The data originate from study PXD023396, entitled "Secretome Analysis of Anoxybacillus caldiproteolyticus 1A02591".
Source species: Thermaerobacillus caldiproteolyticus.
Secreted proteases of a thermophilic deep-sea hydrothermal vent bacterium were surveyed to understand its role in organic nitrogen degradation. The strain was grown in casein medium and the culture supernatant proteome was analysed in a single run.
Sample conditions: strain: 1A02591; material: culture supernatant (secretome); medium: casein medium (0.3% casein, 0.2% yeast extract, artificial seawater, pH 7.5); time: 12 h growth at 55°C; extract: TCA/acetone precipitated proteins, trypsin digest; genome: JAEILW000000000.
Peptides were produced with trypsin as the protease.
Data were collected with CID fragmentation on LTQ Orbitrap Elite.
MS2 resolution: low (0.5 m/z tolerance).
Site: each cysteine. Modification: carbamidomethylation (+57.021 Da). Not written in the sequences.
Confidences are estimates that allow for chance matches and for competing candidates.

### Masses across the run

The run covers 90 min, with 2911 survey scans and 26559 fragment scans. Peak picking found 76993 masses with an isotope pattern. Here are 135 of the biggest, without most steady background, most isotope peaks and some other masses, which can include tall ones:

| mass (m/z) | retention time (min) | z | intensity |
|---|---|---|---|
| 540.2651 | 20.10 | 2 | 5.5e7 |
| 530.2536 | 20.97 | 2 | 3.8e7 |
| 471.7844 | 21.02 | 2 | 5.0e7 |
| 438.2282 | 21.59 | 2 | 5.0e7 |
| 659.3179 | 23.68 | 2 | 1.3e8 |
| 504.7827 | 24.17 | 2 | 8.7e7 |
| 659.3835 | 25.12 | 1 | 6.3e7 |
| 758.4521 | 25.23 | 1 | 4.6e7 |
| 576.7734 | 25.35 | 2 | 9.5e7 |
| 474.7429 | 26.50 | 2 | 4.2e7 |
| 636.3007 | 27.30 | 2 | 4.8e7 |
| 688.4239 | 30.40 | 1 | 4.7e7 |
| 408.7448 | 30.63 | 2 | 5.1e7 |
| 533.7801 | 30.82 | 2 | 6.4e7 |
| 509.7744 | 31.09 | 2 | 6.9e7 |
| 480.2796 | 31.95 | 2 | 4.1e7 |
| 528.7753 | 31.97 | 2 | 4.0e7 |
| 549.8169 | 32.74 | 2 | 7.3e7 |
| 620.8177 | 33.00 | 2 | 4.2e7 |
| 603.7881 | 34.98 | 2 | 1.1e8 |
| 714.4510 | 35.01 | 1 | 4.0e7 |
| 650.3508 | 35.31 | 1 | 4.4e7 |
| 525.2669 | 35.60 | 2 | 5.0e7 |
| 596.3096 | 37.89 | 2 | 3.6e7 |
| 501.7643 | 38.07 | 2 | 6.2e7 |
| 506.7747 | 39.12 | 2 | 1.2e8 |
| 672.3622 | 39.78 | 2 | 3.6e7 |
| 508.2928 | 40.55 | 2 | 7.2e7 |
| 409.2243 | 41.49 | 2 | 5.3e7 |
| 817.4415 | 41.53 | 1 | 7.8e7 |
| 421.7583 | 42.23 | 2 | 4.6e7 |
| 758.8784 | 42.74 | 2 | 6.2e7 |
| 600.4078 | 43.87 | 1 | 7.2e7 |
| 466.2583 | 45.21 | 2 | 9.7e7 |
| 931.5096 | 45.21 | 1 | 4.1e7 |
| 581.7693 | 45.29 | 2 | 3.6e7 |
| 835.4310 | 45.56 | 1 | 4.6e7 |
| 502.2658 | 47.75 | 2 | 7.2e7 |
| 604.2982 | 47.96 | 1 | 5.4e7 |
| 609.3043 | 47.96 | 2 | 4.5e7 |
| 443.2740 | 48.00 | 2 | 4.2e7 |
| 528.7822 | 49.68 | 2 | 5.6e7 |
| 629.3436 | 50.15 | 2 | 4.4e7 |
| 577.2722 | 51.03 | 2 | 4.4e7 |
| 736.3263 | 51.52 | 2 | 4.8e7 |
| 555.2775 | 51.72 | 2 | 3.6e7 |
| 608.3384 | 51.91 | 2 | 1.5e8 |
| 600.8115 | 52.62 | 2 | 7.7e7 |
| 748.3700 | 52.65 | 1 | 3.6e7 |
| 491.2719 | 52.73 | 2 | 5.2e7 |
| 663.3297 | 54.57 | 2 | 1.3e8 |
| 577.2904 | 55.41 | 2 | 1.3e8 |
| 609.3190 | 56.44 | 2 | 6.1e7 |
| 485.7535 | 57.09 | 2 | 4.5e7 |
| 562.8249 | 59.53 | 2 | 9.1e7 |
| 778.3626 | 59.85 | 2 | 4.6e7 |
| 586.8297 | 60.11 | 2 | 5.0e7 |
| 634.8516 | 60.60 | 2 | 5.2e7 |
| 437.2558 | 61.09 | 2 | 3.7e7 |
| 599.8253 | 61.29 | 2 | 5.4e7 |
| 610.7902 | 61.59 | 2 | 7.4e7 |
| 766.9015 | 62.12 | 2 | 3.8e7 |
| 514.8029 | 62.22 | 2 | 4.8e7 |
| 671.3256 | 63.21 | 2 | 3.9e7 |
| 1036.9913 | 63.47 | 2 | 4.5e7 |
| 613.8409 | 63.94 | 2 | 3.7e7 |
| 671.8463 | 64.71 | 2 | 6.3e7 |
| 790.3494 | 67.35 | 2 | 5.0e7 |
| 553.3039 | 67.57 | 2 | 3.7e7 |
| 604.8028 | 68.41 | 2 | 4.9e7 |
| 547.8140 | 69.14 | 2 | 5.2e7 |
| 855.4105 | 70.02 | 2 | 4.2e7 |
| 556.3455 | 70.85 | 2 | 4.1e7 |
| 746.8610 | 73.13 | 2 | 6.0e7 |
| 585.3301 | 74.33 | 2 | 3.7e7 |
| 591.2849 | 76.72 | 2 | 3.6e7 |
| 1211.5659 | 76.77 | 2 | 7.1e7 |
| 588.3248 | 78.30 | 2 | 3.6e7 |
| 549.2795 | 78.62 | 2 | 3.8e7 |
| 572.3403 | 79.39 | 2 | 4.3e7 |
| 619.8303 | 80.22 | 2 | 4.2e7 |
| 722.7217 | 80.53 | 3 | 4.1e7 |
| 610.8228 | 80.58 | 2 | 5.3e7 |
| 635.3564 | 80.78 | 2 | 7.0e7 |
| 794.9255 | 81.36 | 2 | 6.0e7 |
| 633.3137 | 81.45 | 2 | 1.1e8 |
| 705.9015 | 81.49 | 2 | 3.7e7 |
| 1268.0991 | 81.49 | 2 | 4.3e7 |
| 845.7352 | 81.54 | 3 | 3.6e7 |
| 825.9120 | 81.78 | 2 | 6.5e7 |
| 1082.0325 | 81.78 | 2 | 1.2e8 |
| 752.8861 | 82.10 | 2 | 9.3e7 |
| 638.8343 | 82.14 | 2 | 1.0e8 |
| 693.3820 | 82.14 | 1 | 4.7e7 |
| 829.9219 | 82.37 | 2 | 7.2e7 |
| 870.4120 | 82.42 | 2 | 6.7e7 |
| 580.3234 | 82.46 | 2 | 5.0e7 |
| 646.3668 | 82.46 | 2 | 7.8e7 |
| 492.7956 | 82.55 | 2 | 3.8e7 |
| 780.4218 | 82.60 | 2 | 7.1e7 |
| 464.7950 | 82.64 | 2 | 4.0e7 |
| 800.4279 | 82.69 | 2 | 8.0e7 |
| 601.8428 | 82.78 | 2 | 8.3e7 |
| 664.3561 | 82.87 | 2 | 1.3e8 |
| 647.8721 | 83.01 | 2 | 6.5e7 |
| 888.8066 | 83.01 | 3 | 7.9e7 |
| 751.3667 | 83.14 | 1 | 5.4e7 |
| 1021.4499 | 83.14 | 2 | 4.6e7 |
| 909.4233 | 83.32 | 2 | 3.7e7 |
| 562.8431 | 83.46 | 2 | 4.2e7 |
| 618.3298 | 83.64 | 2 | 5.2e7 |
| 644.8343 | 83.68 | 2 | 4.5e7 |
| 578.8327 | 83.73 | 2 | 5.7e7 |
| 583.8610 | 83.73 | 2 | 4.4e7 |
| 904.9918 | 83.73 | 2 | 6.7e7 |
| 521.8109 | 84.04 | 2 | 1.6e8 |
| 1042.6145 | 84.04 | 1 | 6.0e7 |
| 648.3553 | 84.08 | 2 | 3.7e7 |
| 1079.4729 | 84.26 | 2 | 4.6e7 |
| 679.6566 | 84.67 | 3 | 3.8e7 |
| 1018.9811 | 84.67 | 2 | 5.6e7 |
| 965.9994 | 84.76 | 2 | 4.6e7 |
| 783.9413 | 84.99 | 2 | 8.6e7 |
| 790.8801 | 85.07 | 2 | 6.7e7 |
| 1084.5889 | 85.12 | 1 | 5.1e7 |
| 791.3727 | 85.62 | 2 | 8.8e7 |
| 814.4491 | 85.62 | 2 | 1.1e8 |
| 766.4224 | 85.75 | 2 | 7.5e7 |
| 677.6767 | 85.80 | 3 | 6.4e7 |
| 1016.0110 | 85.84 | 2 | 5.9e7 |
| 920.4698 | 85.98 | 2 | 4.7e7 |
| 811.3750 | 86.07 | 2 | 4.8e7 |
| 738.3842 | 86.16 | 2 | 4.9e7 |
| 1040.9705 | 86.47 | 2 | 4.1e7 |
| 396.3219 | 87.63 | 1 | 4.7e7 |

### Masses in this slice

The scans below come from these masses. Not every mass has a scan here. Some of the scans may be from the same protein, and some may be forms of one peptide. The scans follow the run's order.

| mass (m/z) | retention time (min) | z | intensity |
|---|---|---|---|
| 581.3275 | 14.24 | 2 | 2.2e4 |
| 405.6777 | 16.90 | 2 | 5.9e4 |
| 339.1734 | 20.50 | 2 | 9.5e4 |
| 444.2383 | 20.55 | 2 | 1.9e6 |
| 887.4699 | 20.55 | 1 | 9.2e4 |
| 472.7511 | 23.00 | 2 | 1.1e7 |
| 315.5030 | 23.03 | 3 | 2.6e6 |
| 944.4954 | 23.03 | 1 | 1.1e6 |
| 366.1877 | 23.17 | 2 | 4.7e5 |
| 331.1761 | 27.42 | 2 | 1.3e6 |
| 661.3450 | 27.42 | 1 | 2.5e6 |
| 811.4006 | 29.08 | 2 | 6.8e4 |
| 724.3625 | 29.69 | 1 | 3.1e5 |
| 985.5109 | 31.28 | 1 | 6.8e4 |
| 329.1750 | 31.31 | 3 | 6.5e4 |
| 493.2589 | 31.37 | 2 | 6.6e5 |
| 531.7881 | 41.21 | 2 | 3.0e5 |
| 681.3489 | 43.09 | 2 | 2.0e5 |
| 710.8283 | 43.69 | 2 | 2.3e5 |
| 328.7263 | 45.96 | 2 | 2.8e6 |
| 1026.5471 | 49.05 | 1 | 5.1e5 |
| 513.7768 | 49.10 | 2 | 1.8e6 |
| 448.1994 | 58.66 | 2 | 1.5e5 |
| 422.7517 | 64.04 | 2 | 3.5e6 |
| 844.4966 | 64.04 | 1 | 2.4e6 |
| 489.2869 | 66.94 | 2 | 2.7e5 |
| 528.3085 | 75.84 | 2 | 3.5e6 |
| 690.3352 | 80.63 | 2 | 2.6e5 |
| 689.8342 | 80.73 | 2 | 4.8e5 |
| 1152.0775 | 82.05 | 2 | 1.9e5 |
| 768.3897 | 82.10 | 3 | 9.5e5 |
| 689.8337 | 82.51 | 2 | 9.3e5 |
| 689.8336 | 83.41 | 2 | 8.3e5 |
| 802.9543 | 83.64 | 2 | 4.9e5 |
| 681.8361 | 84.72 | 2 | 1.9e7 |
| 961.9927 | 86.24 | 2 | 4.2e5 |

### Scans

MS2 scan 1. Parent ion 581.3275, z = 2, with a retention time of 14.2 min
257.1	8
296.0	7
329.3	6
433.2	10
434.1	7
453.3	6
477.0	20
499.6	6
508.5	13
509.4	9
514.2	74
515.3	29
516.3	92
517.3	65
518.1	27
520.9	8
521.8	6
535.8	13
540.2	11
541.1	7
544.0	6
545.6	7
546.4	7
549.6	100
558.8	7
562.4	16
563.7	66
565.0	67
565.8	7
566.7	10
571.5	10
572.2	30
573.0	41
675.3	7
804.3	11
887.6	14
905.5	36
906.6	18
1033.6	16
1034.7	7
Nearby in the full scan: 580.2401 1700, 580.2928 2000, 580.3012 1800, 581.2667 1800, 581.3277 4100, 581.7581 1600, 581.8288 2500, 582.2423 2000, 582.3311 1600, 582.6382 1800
Annotated peaks: y8 (905.5), precursor-H2O^2 (572.2), y8+i (906.6), y9 (1033.6), b8 (887.6), b9^2 or y9-H2O^2 (508.5), y7 (804.3), y4 (433.2), y6 (675.3), y9+i (1034.7), y6-H2O^2 (329.3), y8^2 (453.3)
Rank 1: KKTEELTGQK 99%
From: Peptidoglycan-N-acetylmuramic acid deacetylase (HNR31_003303, A0A7V9Z9C9, Thermaerobacillus caldiproteolyticus)

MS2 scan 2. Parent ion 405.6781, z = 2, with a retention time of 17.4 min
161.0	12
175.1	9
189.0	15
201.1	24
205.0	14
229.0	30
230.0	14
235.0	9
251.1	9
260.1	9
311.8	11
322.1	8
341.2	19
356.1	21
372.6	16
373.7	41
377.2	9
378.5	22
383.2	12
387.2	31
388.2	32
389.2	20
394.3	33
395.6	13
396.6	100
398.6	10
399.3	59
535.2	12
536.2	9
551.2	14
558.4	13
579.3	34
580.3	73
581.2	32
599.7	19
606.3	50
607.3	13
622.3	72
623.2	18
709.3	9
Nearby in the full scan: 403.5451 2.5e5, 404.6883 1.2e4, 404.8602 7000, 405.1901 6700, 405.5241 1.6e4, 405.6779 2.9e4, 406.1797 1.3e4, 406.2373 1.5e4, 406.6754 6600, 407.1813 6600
Annotated peaks: precursor-H2O^2 (396.6), y5 (622.3), y5+i (623.2), b2 (189.0), y4 (551.2), a2 (161.0), y5^2 (311.8), y6^2 (377.2), b3 (260.1)
Rank 1: GMAEM(+15.99)QK 98%
From: Pyridoxal 5'-phosphate synthase subunit PdxS (pdxS, A0A7V9ZA78, Thermaerobacillus caldiproteolyticus)

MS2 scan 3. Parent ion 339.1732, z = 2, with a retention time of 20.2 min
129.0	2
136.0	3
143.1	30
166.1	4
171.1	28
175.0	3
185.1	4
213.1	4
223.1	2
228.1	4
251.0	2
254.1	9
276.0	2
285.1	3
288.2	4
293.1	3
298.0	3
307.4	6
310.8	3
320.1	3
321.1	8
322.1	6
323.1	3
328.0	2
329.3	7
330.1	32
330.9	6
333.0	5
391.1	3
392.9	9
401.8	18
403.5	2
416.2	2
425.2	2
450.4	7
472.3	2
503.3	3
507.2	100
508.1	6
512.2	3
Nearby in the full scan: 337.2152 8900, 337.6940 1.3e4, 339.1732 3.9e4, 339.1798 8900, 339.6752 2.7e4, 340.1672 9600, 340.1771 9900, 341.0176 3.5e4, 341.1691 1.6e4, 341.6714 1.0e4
Annotated peaks: y5 (507.2), precursor-H2O^2 (330.1), a2 (143.1), b2 (171.1), y5^2 (254.1), y3 (392.9), y5+i (508.1), b3 (228.1), b4 (285.1), b6 (503.3), y1 (175.0)
Rank 1: GLGGAM(+15.99)R 99%
From: Pyridoxal 5'-phosphate synthase subunit PdxS (pdxS, A0A7V9ZA78, Thermaerobacillus caldiproteolyticus)

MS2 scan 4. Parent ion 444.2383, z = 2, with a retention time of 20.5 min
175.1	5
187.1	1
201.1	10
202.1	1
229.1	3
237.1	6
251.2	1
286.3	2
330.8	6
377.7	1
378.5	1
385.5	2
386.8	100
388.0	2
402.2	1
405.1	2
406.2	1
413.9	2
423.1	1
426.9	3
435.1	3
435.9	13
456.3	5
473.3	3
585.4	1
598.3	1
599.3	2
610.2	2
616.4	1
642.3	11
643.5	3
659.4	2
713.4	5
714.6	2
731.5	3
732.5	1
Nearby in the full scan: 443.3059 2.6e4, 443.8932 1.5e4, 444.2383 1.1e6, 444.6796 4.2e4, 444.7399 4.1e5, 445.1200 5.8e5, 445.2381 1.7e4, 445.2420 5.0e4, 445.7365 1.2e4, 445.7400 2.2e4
Annotated peaks: y7^2 (386.8), y6-NH3 (642.3), a2 (201.1), y4^2 (237.1), b7 (713.4), y1 (175.1), y4-NH3 (456.3), y4 (473.3), b2 (229.1), y6-NH3+i (643.5), b7+i (714.6), b3 (286.3), y3 (402.2)
Rank 1: DLGEAARR 98%
From: Pyridoxal 5'-phosphate synthase subunit PdxS (pdxS, A0A7V9ZA78, Thermaerobacillus caldiproteolyticus)

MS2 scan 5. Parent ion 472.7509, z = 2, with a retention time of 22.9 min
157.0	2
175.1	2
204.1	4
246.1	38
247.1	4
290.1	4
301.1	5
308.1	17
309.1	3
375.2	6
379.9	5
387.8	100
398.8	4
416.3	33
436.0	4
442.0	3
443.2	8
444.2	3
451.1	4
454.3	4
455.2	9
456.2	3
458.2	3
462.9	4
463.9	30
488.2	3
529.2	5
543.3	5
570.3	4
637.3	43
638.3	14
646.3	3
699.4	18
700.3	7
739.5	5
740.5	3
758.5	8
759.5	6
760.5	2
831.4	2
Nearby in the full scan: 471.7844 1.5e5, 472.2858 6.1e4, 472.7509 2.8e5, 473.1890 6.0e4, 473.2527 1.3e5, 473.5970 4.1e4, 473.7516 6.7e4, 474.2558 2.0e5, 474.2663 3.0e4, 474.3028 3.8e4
Annotated peaks: y6^2 (387.8), y5 (637.3), y2 (246.1), y7^2 (416.3), precursor-H2O^2 (463.9), b6 (699.4), b3 (308.1), y5+i (638.3), a4 (443.2), b6+i (700.3), y3 (375.2), b3-H2O (290.1), b5 (570.3), y1 (175.1), y1-H2O (157.0), y7 (831.4)
Rank 1: IGHYVEAR 99%
From: Pyridoxal 5'-phosphate synthase subunit PdxS (pdxS, A0A7V9ZA78, Thermaerobacillus caldiproteolyticus)

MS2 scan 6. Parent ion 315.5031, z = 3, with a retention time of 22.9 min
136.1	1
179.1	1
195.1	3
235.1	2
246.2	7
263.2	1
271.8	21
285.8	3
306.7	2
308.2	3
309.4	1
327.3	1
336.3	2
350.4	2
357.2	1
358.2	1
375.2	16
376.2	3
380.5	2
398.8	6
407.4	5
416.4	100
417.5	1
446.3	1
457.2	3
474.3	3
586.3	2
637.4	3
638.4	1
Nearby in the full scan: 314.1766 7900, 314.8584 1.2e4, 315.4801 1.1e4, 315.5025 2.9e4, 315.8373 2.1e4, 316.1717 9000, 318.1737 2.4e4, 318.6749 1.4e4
The same neutral mass as scan 5, in a different charge state and at about the same time. Shared peaks include scan 5's b3, y2, y3, y5 and y7^2.
Annotated peaks: y7^2 (416.4), y3 (375.2), y2 (246.2), y7-H2O^2 (407.4), b3 (308.2), b5^2 (285.8), y5 (637.4), y4 (474.3), y4-NH3 (457.2), y3+i (376.2), y5+i (638.4)
Rank 1: IGHYVEAR 99%
From: Pyridoxal 5'-phosphate synthase subunit PdxS (pdxS, A0A7V9ZA78, Thermaerobacillus caldiproteolyticus)

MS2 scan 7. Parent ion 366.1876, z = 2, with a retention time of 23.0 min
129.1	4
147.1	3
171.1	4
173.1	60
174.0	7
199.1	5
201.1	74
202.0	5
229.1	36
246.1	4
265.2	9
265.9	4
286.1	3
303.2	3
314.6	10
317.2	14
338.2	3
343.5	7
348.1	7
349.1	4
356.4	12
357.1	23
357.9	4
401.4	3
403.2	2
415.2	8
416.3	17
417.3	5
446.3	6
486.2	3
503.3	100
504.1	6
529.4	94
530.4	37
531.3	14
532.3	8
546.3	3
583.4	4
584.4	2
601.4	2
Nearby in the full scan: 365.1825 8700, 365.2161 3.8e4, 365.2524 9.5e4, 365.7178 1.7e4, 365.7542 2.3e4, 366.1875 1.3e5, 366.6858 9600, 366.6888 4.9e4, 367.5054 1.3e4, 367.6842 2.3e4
Against scan 4, this peptide measures about 156.10 Da lighter. Shared peaks include scan 4's b2 and b3. Shifted by that mass: scan 4's y3 to 246.1 (y2 here), y4 to 317.2 (y3 here).
Annotated peaks: y5 (503.3), a2 (201.1), b2 (229.1), precursor-H2O^2 (357.1), y3 (317.2), b4 (415.2), y4 (446.3), y5+i (504.1), y2 (246.1), b3 (286.1)
Rank 1: DLGEAAR 60%
From: Pyridoxal 5'-phosphate synthase subunit PdxS (pdxS, A0A7V9ZA78, Thermaerobacillus caldiproteolyticus), if the peptide is right

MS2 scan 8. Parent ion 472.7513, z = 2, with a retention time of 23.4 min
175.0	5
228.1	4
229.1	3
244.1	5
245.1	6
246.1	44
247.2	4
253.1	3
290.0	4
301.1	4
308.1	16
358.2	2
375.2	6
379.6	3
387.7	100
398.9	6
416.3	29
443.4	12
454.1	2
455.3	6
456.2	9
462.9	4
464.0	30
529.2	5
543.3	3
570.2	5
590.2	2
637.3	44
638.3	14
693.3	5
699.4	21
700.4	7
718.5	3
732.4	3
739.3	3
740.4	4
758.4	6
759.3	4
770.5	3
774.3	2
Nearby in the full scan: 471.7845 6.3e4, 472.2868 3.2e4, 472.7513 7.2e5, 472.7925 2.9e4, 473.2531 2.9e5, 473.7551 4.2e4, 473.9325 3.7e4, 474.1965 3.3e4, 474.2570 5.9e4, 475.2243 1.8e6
Same neutral mass as scan 6, at another charge and at about the same time. The peaks in common include that scan's b3, y2, y3, y5 and y7^2.
Annotated peaks: y6^2 (387.7), y5 (637.3), y2 (246.1), precursor-H2O^2 (464.0), y7^2 (416.3), b6 (699.4), b3 (308.1), y5+i (638.3), y4-H2O (456.2), b6+i (700.4), y3 (375.2), y1 (175.0), b5 (570.2), y2-H2O (228.1), b3-H2O (290.0), y6 (774.3), y3-NH3 (358.2)
Rank 1: IGHYVEAR 99%
From: Pyridoxal 5'-phosphate synthase subunit PdxS (pdxS, A0A7V9ZA78, Thermaerobacillus caldiproteolyticus)

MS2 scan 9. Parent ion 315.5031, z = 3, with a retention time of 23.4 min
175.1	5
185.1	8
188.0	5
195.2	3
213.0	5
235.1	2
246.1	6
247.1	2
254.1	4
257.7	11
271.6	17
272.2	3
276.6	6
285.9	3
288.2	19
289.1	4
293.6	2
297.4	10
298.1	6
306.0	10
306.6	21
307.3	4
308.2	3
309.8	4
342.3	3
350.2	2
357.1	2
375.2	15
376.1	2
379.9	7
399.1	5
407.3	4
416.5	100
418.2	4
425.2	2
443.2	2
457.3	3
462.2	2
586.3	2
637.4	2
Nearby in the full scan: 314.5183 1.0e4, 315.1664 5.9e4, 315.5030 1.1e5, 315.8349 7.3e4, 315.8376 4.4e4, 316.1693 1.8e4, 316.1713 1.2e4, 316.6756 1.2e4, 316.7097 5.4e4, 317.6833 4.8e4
Same precursor as scan 6. The peaks in common include scan 6's y2, y3, y5 and y7^2.
Annotated peaks: y7^2 (416.5), y3 (375.2), y2 (246.1), y1 (175.1), y5 (637.4), y3+i (376.1)
Rank 1: IGHYVEAR 99%
From: Pyridoxal 5'-phosphate synthase subunit PdxS (pdxS, A0A7V9ZA78, Thermaerobacillus caldiproteolyticus)

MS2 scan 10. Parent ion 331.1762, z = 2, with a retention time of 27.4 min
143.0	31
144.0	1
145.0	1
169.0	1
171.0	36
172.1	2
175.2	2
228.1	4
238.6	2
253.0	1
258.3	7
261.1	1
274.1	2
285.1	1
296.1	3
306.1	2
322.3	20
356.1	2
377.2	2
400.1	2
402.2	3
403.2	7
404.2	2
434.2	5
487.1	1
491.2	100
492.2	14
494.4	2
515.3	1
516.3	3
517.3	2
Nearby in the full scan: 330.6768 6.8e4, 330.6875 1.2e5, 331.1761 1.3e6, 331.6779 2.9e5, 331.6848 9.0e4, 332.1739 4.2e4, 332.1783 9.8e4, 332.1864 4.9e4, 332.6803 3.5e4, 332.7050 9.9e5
Relative to scan 3, this peptide measures about 15.99 Da lighter. Shared peaks include scan 3's b2 and b3. Moved by the same mass: that scan's y3 to 377.2, y5 to 491.2.
Annotated peaks: y5 (491.2), b2 (171.0), a2 (143.0), precursor-H2O^2 (322.3), y5+i (492.2), y4 (434.2), b3 (228.1), y2 (306.1), y3 (377.2), b5 (356.1)
Rank 1: GLGGAMR 99%
From: Pyridoxal 5'-phosphate synthase subunit PdxS (pdxS, A0A7V9ZA78, Thermaerobacillus caldiproteolyticus)

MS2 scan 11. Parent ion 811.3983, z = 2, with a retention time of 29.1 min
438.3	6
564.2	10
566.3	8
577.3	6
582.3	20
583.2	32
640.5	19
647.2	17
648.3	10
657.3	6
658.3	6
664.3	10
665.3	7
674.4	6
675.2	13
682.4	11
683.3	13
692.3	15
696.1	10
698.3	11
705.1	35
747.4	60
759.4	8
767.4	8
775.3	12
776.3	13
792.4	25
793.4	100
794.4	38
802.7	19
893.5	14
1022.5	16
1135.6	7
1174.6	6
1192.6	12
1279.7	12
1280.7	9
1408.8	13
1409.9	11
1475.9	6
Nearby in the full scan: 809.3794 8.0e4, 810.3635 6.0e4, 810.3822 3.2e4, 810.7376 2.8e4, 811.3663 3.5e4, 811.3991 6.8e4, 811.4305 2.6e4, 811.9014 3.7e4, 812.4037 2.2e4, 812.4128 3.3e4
Annotated peaks: y13^2 (705.1), b6-NH3 (583.2), y7 (792.4), b6-H2O (582.3), y12^2 (640.5), precursor-H2O^2 (802.7), y9 (1022.5), y8 (893.5), y13 (1408.8), y7-NH3 (775.3), y11 (1192.6), y12 (1279.7), y13+i (1409.9), y12+i (1280.7), y10 (1135.6), b14 (1475.9), y5 (577.3), y8-H2O^2 (438.3)
Rank 1: NVESGLETSKETAEK 99%
From: Methyl-accepting chemotaxis protein (HNR31_003315, A0A7V9Z9D5, Thermaerobacillus caldiproteolyticus)

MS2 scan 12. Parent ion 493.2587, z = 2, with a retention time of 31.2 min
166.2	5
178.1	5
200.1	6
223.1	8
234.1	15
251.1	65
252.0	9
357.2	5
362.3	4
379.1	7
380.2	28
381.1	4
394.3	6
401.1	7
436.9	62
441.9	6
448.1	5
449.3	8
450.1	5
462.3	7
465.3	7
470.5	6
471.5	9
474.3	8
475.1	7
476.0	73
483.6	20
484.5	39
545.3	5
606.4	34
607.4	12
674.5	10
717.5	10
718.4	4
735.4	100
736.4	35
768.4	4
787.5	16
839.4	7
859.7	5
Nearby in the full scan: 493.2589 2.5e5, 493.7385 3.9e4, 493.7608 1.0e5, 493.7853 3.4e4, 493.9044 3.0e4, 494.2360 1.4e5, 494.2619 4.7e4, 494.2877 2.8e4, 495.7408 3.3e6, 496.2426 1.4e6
Annotated peaks: y7 (735.4), b2 (251.1), y8^2 (436.9), precursor-H2O^2 (484.5), y7+i (736.4), y6 (606.4), b3 (380.2), b2-NH3 (234.1), y6+i (607.4), a2 (223.1), b8 (839.4), y4 (462.3), y2-H2O (200.1), b3+i (381.1), b3-H2O (362.3), b7 (768.4)
Rank 1: LHEGSPFAK 99%
From: Acylphosphatase (HNR31_003278, A0A7W0C082, Thermaerobacillus caldiproteolyticus)

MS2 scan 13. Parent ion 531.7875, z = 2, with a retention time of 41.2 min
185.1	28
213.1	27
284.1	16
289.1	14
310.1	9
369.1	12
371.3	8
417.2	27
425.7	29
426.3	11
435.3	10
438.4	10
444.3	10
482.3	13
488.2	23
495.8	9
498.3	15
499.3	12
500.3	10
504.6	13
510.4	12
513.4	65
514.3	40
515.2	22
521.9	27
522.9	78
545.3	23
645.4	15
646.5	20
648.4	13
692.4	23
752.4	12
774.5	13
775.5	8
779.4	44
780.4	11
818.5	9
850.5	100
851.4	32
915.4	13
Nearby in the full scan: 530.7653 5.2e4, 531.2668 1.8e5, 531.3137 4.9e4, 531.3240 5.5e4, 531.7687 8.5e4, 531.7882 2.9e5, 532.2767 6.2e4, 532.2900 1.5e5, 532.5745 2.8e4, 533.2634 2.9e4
Annotated peaks: y8 (850.5), precursor-H2O^2 (522.9), y7 (779.4), y8+i (851.4), y8^2 (425.7), a2 (185.1), b2 (213.1), y4 (417.2), y6 (692.4), y5 (545.3), b6 (646.5), b3 (284.1), y3 (289.1), b7 (774.5), y9^2 (482.3), y7+i (780.4), b7+i (775.5), b4 (371.3)
Rank 1: VIASFQQGGR 99%
From: N-acetylmuramic acid 6-phosphate etherase (murQ, A0A7V9Z8R3, Thermaerobacillus caldiproteolyticus)

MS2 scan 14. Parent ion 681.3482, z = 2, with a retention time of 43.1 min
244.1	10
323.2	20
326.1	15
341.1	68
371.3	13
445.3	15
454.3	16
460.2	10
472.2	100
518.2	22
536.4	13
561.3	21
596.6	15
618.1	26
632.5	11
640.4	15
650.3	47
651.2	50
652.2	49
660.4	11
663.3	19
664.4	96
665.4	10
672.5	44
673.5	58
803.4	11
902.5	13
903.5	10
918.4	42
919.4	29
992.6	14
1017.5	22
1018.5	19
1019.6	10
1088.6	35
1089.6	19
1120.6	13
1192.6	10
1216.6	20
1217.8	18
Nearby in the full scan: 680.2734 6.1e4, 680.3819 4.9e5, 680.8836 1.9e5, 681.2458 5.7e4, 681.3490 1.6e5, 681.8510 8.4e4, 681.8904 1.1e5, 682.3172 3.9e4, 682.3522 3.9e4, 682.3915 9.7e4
Annotated peaks: precursor-H2O^2 (672.5), y5 (561.3), y11^2 (596.6), y8 or b9 (902.5), y6 (660.4), b5 or y4 (460.2)
Rank 1: VADSSNQVTELAK 90%
From: Methyl-accepting chemotaxis protein (HNR31_003315, A0A7V9Z9D5, Thermaerobacillus caldiproteolyticus)

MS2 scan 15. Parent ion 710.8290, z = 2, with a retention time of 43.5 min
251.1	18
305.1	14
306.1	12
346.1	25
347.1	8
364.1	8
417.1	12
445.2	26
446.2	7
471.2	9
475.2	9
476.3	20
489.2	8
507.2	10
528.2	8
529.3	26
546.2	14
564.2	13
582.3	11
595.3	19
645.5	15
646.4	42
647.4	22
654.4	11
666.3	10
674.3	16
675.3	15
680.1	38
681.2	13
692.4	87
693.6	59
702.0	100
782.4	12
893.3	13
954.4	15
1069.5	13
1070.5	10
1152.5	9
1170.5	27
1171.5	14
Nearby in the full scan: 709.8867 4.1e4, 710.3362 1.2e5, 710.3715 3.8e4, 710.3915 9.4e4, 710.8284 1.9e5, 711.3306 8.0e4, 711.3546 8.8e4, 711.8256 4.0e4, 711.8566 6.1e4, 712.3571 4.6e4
Annotated peaks: -
Rank 1: not identified

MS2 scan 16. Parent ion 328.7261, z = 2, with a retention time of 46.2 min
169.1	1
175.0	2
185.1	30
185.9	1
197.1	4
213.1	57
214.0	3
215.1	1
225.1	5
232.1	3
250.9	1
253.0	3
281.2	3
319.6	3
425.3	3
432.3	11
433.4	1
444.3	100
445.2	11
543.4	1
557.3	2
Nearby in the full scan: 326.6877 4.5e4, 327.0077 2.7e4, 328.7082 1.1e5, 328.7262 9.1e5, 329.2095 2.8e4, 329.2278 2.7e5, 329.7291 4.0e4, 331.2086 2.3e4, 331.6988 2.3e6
Annotated peaks: -
Rank 1: no reliable match

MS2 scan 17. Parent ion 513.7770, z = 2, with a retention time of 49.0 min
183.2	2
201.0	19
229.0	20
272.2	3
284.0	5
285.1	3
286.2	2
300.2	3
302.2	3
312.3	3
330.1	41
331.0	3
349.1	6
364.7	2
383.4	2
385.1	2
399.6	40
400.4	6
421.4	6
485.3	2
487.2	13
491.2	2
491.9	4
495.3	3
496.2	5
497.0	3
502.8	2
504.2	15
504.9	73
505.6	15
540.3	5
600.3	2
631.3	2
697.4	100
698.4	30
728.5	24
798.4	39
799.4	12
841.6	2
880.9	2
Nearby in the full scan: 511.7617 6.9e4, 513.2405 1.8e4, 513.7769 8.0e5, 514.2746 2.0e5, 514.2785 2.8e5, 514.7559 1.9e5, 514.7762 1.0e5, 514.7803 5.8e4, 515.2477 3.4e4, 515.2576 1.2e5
Annotated peaks: y6 (697.4), precursor-H2O^2 (504.9), b3 (330.1), y7^2 (399.6), y7 (798.4), y6+i (698.4), b2 (229.0), a2 (201.0), precursor-NH3^2 (505.6), y4 (487.2), y7+i (799.4), y6^2 (349.1), b5 (540.3), a3 (302.2), y5 (600.3)
Rank 1: DITPIPNEK 90%
From: Acylphosphatase (HNR31_003278, A0A7W0C082, Thermaerobacillus caldiproteolyticus)

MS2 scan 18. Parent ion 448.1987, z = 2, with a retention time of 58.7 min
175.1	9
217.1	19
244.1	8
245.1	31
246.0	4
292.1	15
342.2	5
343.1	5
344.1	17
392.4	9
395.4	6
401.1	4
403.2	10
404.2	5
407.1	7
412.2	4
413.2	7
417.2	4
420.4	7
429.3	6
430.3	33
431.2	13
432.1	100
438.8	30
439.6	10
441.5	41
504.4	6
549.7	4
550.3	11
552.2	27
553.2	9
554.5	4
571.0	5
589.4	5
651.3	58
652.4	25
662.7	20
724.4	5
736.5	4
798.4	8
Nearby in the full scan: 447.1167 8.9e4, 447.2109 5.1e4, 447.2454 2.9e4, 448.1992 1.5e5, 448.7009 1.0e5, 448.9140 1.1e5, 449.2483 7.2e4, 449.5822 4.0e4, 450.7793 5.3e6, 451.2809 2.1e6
Annotated peaks: y5 (651.3), b2 (245.1), y4 (552.2), y5+i (652.4), a2 (217.1), b3 (344.1), y3 (392.4), y1 (175.1), y4+i (553.2), y6 (798.4), b4 (504.4)
Rank 1: PFVCGCR 99%
From: Pyridoxal 5'-phosphate synthase subunit PdxS (pdxS, A0A7V9ZA78, Thermaerobacillus caldiproteolyticus)

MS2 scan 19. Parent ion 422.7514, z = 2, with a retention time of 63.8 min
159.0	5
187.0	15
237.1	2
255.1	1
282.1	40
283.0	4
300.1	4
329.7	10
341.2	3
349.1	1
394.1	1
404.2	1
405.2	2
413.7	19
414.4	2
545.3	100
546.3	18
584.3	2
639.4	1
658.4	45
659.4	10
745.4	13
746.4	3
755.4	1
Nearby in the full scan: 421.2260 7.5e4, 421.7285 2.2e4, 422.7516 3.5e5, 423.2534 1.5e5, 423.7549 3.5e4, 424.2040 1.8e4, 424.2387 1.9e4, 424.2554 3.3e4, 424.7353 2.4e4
Annotated peaks: y5 (545.3), y6 (658.4), b3-H2O (282.1), precursor-H2O^2 (413.7), y5+i (546.3), b2 (187.0), y7 (745.4), y6+i (659.4), y6^2 (329.7), a2 (159.0), b3 (300.1), y7+i (746.4)
Rank 1: VSIPVMAK 99%
From: Pyridoxal 5'-phosphate synthase subunit PdxS (pdxS, A0A7V9ZA78, Thermaerobacillus caldiproteolyticus)

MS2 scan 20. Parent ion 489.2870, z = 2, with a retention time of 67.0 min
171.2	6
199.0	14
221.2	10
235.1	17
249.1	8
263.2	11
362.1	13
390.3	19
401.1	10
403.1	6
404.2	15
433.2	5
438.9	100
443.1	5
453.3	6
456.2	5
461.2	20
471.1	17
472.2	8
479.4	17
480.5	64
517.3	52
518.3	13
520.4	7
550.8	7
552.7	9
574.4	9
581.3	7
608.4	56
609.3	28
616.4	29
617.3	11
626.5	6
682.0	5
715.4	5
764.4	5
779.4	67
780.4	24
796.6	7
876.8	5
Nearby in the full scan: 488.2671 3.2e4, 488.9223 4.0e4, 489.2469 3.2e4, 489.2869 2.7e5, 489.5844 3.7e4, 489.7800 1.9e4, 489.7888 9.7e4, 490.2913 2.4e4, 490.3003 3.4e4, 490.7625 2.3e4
Annotated peaks: y8^2 (438.9), y7 (779.4), precursor-H2O^2 (480.5), y5 (517.3), y6 (616.4), y7+i (780.4), b4 (461.2), y7^2 (390.3), y4 (404.2), b2 (199.0), y5+i (518.3), b3 (362.1), y6+i (617.3), b5 (574.4), b4-H2O (443.1), a4 (433.2)
Rank 1: TPYVISGLK 99%
From: N-acetylmuramic acid 6-phosphate etherase (murQ, A0A7V9Z8R3, Thermaerobacillus caldiproteolyticus)

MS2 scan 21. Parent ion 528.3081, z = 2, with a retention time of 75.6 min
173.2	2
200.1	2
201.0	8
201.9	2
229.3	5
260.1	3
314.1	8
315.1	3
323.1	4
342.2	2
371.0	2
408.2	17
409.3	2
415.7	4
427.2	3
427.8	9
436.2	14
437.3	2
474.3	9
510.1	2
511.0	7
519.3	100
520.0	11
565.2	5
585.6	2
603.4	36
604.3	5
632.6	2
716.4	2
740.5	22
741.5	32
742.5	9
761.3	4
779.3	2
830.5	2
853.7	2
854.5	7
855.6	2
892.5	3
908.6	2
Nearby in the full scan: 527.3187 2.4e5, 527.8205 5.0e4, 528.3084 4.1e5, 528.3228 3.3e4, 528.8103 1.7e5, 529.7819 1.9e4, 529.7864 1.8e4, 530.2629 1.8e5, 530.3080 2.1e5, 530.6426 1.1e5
Annotated peaks: -
Rank 1: not identified

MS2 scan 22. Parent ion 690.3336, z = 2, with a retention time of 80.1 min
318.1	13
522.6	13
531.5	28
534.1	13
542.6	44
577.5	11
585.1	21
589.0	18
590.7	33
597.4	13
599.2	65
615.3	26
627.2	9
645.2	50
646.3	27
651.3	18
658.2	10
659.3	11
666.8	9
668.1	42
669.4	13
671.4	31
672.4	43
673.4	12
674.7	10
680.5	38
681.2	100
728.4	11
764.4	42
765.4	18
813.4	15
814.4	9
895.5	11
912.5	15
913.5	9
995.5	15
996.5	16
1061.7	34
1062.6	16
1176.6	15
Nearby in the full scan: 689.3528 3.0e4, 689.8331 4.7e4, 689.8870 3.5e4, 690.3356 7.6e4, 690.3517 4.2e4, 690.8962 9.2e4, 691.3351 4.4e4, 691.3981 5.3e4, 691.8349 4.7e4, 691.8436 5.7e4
Annotated peaks: precursor-H2O^2 (681.2), y6 (764.4), y9 (1061.7), y9^2 (531.5), b6 (615.3), y10^2 (589.0), y5 (651.3), y6+i (765.4), y9+i (1062.6), y10 (1176.6), b3 (318.1), b7 (728.4)
Rank 1: MADPTVIEEVM(+15.99)K as its M+1 isotope 65%
From: Pyridoxal 5'-phosphate synthase subunit PdxS (pdxS, A0A7V9ZA78, Thermaerobacillus caldiproteolyticus), if the peptide is right

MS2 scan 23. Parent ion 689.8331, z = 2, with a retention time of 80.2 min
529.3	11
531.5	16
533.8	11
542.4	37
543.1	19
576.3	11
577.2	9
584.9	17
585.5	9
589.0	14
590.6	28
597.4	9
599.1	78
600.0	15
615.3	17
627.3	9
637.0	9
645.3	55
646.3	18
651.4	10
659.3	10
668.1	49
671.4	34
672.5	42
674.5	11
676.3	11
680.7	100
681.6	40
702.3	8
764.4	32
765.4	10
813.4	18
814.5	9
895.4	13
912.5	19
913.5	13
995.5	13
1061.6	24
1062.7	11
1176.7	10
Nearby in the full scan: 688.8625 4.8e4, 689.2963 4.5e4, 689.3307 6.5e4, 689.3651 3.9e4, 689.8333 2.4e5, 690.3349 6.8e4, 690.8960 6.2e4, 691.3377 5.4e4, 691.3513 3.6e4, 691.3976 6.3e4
Annotated peaks: precursor-H2O^2 (680.7), y6 (764.4), y9 (1061.6), b6 (615.3), y9^2 (531.5), y10^2 (589.0), y9+i (1062.7), y5 (651.4), y10 (1176.7), y6+i (765.4), b6-H2O (597.4)
Rank 1: MADPTVIEEVM(+15.99)K 90%
From: Pyridoxal 5'-phosphate synthase subunit PdxS (pdxS, A0A7V9ZA78, Thermaerobacillus caldiproteolyticus)

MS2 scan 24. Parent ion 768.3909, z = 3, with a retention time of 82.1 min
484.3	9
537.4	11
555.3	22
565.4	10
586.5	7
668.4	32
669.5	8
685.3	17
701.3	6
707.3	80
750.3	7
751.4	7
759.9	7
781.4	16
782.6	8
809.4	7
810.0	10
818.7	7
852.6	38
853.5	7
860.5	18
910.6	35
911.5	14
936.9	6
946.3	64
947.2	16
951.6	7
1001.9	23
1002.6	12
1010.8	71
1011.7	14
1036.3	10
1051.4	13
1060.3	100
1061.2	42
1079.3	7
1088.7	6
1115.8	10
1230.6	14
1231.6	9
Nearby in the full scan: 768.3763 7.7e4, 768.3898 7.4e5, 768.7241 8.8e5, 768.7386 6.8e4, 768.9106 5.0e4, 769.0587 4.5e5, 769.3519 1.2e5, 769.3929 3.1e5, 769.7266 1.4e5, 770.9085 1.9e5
Annotated peaks: y18^2 (1060.3), y18^3 (707.3), y17^2 (1010.8), y16^2 (946.3), y6 (668.4), y17-H2O^2 or y17-NH3^2 (1001.9), y5 (555.3), y7 (781.4), b11 (1230.6), y9^2 or y5-H2O (537.4), b10 (1115.8), y4 or b5 (484.3), b11+i (1231.6), y7+i (782.6), y6+i (669.5), b19^2 (1079.3), b14^2 (818.7), y16-H2O^2 (936.9)
Rank 1: AIVEATTHYEDYELIAHLSK 99%
From: Pyridoxal 5'-phosphate synthase subunit PdxS (pdxS, A0A7V9ZA78, Thermaerobacillus caldiproteolyticus)

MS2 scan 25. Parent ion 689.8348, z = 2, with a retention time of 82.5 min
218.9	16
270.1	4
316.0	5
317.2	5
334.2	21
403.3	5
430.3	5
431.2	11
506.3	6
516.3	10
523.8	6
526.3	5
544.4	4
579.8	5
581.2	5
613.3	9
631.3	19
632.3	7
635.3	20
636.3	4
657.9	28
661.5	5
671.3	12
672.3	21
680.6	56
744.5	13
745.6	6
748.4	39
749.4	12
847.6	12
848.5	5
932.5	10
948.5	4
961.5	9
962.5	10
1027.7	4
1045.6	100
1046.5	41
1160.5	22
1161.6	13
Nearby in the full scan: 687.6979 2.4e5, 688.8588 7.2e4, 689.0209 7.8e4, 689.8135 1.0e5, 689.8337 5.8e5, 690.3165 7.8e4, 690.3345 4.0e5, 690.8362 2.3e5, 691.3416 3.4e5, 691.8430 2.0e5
Annotated peaks: y9 (1045.6), precursor-H2O^2 (680.6), y9+i (1046.5), y6 (748.4), y10 (1160.5), b3 (334.2), y5 (635.3), b6 (631.3), b2 (218.9), y10+i (1161.6), b7 (744.5), y6+i (749.4), y7 (847.6), b4 (431.2), b6-H2O (613.3), b6+i (632.3), y4 (506.3), b7+i (745.6), b3-NH3 (317.2), b3-H2O (316.0), y7+i (848.5), a4 (403.3), y5+i (636.3), y9-H2O (1027.7), y8 (948.5)
Rank 1: M(+15.99)ADPTVIEEVMK 99%
From: Pyridoxal 5'-phosphate synthase subunit PdxS (pdxS, A0A7V9ZA78, Thermaerobacillus caldiproteolyticus)

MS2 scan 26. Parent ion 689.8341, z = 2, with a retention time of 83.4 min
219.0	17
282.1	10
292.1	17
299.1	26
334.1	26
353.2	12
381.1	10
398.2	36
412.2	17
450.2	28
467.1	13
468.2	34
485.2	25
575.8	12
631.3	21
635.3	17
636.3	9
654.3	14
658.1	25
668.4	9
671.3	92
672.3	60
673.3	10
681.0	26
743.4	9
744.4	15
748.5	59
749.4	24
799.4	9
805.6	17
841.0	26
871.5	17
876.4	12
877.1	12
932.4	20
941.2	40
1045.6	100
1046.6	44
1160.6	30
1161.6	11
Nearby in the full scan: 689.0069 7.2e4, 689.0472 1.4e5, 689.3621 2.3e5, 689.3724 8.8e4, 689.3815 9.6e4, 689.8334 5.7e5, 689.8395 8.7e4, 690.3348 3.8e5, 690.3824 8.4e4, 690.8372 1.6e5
Same precursor as scan 25. Shared peaks include that scan's b2, b3, b6, b7, y5, y6, y9 and y10.
Annotated peaks: y9 (1045.6), y6 (748.5), y9+i (1046.6), y10 (1160.6), b3 (334.1), precursor-H2O^2 (681.0), y6+i (749.4), b6 (631.3), b2 (219.0), y5 (635.3), b7 (744.4), y10+i (1161.6), y5+i (636.3)
Rank 1: M(+15.99)ADPTVIEEVMK 90%
From: Pyridoxal 5'-phosphate synthase subunit PdxS (pdxS, A0A7V9ZA78, Thermaerobacillus caldiproteolyticus)

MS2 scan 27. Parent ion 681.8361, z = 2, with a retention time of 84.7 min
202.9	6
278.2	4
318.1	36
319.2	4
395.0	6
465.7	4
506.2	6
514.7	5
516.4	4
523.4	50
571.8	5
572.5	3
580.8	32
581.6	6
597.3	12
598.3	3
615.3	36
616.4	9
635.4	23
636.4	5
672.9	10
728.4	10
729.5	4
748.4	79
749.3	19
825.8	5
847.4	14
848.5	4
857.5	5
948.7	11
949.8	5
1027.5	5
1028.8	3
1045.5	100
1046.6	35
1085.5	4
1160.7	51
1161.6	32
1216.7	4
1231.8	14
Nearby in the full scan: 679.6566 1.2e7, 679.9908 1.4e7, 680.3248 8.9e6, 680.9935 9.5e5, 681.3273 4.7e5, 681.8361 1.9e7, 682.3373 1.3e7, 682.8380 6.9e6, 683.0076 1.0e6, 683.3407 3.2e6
Against scan 23, the neutral mass is about 15.99 Da lighter. Shared peaks include that scan's b6. Moved by the same mass, divided by the ion's charge: scan 23's y5 to 635.4, y6 to 748.4, y9 to 1045.5, y9^2 to 523.4, y10 to 1160.7.
Annotated peaks: y9 (1045.5), y6 (748.4), y10 (1160.7), y9^2 (523.4), b6 (615.3), b3 (318.1), y9+i (1046.6), y10+i (1161.6), y10^2 (580.8), y5 (635.4), y6+i (749.3), y11 (1231.8), y7 (847.4), b6-H2O (597.3), y8 (948.7), b7 (728.4), precursor-H2O^2 (672.9), y4 (506.2), y9-H2O (1027.5), y8+i (949.8), y10-H2O^2 (571.8), y5+i (636.4), b8 (857.5), y7+i (848.5), b10 (1085.5), b7+i (729.5), y8-H2O^2 (465.7), b5 (516.4), b11 (1216.7), y2 (278.2), b6-H2O+i (598.3)
Rank 1: MADPTVIEEVMK 99%
From: Pyridoxal 5'-phosphate synthase subunit PdxS (pdxS, A0A7V9ZA78, Thermaerobacillus caldiproteolyticus)

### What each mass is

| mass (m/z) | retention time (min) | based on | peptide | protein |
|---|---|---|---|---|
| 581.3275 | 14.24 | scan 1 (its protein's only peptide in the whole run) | KKTEELTGQK | Peptidoglycan-N-acetylmuramic acid deacetylase (A0A7V9Z9C9) (rests on one peptide) |
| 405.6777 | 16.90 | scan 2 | GMAEM(+15.99)QK | pdxS |
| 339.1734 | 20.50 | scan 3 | GLGGAM(+15.99)R | pdxS |
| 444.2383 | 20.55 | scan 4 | DLGEAARR | pdxS |
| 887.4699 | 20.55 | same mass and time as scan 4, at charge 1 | DLGEAARR | pdxS |
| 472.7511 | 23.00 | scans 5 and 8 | IGHYVEAR | pdxS |
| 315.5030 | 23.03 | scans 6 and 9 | IGHYVEAR | pdxS |
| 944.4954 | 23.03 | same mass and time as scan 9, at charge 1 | IGHYVEAR | pdxS |
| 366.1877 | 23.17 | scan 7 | DLGEAAR (uncertain) | pdxS, if the peptide is right |
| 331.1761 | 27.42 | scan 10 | GLGGAMR | pdxS |
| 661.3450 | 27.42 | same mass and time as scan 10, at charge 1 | GLGGAMR | pdxS |
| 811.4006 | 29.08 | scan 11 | NVESGLETSKETAEK | Methyl-accepting chemotaxis protein (A0A7V9Z9D5) |
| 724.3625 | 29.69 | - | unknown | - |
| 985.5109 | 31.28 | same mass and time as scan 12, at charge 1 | LHEGSPFAK | Acylphosphatase (A0A7W0C082) |
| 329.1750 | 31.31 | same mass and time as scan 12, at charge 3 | LHEGSPFAK | Acylphosphatase (A0A7W0C082) |
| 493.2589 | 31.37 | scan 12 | LHEGSPFAK | Acylphosphatase (A0A7W0C082) |
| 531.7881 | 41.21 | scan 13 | VIASFQQGGR | murQ |
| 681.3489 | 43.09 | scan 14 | VADSSNQVTELAK | Methyl-accepting chemotaxis protein (A0A7V9Z9D5) |
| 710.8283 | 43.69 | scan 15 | unknown | - |
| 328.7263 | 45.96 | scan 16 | unknown | - |
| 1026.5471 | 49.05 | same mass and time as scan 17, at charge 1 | DITPIPNEK | Acylphosphatase (A0A7W0C082) |
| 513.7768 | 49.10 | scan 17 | DITPIPNEK | Acylphosphatase (A0A7W0C082) |
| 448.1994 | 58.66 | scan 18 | PFVCGCR | pdxS |
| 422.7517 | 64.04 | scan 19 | VSIPVMAK | pdxS |
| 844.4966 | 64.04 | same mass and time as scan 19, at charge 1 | VSIPVMAK | pdxS |
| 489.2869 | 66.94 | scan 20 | TPYVISGLK | murQ |
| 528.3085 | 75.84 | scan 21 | unknown | - |
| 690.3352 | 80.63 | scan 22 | MADPTVIEEVM(+15.99)K as its M+1 isotope (uncertain) | pdxS, if the peptide is right |
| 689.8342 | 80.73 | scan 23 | MADPTVIEEVM(+15.99)K | pdxS |
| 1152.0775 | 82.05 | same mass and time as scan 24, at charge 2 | AIVEATTHYEDYELIAHLSK | pdxS |
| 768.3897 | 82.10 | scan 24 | AIVEATTHYEDYELIAHLSK | pdxS |
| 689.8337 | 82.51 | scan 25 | M(+15.99)ADPTVIEEVMK | pdxS |
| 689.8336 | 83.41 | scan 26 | M(+15.99)ADPTVIEEVMK | pdxS |
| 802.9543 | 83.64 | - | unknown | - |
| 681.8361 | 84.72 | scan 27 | MADPTVIEEVMK | pdxS |
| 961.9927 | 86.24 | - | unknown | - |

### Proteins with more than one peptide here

- Scans 2, 3, 4, 5, 6, 8, 9, 10, 18, 19, 23, 24, 25, 26 and 27: 8 peptides of Pyridoxal 5'-phosphate synthase subunit PdxS (pdxS, A0A7V9ZA78, Thermaerobacillus caldiproteolyticus). These scans cover residues 12-18, 61-72, 74-81, 84-91, 124-138 and 250-276 of its 294 residues. Scans 7 and 22 may belong here too.
- Scans 11 and 14: 2 peptides of Methyl-accepting chemotaxis protein (HNR31_003315, A0A7V9Z9D5, Thermaerobacillus caldiproteolyticus). These scans cover residues 183-195 and 319-333 of its 423 residues.
- Scans 12 and 17: 2 peptides of Acylphosphatase (HNR31_003278, A0A7W0C082, Thermaerobacillus caldiproteolyticus). These scans cover residues 60-68 and 76-84 of its 90 residues.
- Scans 13 and 20: 2 peptides of N-acetylmuramic acid 6-phosphate etherase (murQ, A0A7V9Z8R3, Thermaerobacillus caldiproteolyticus). These scans cover residues 54-63 and 143-151 of its 295 residues.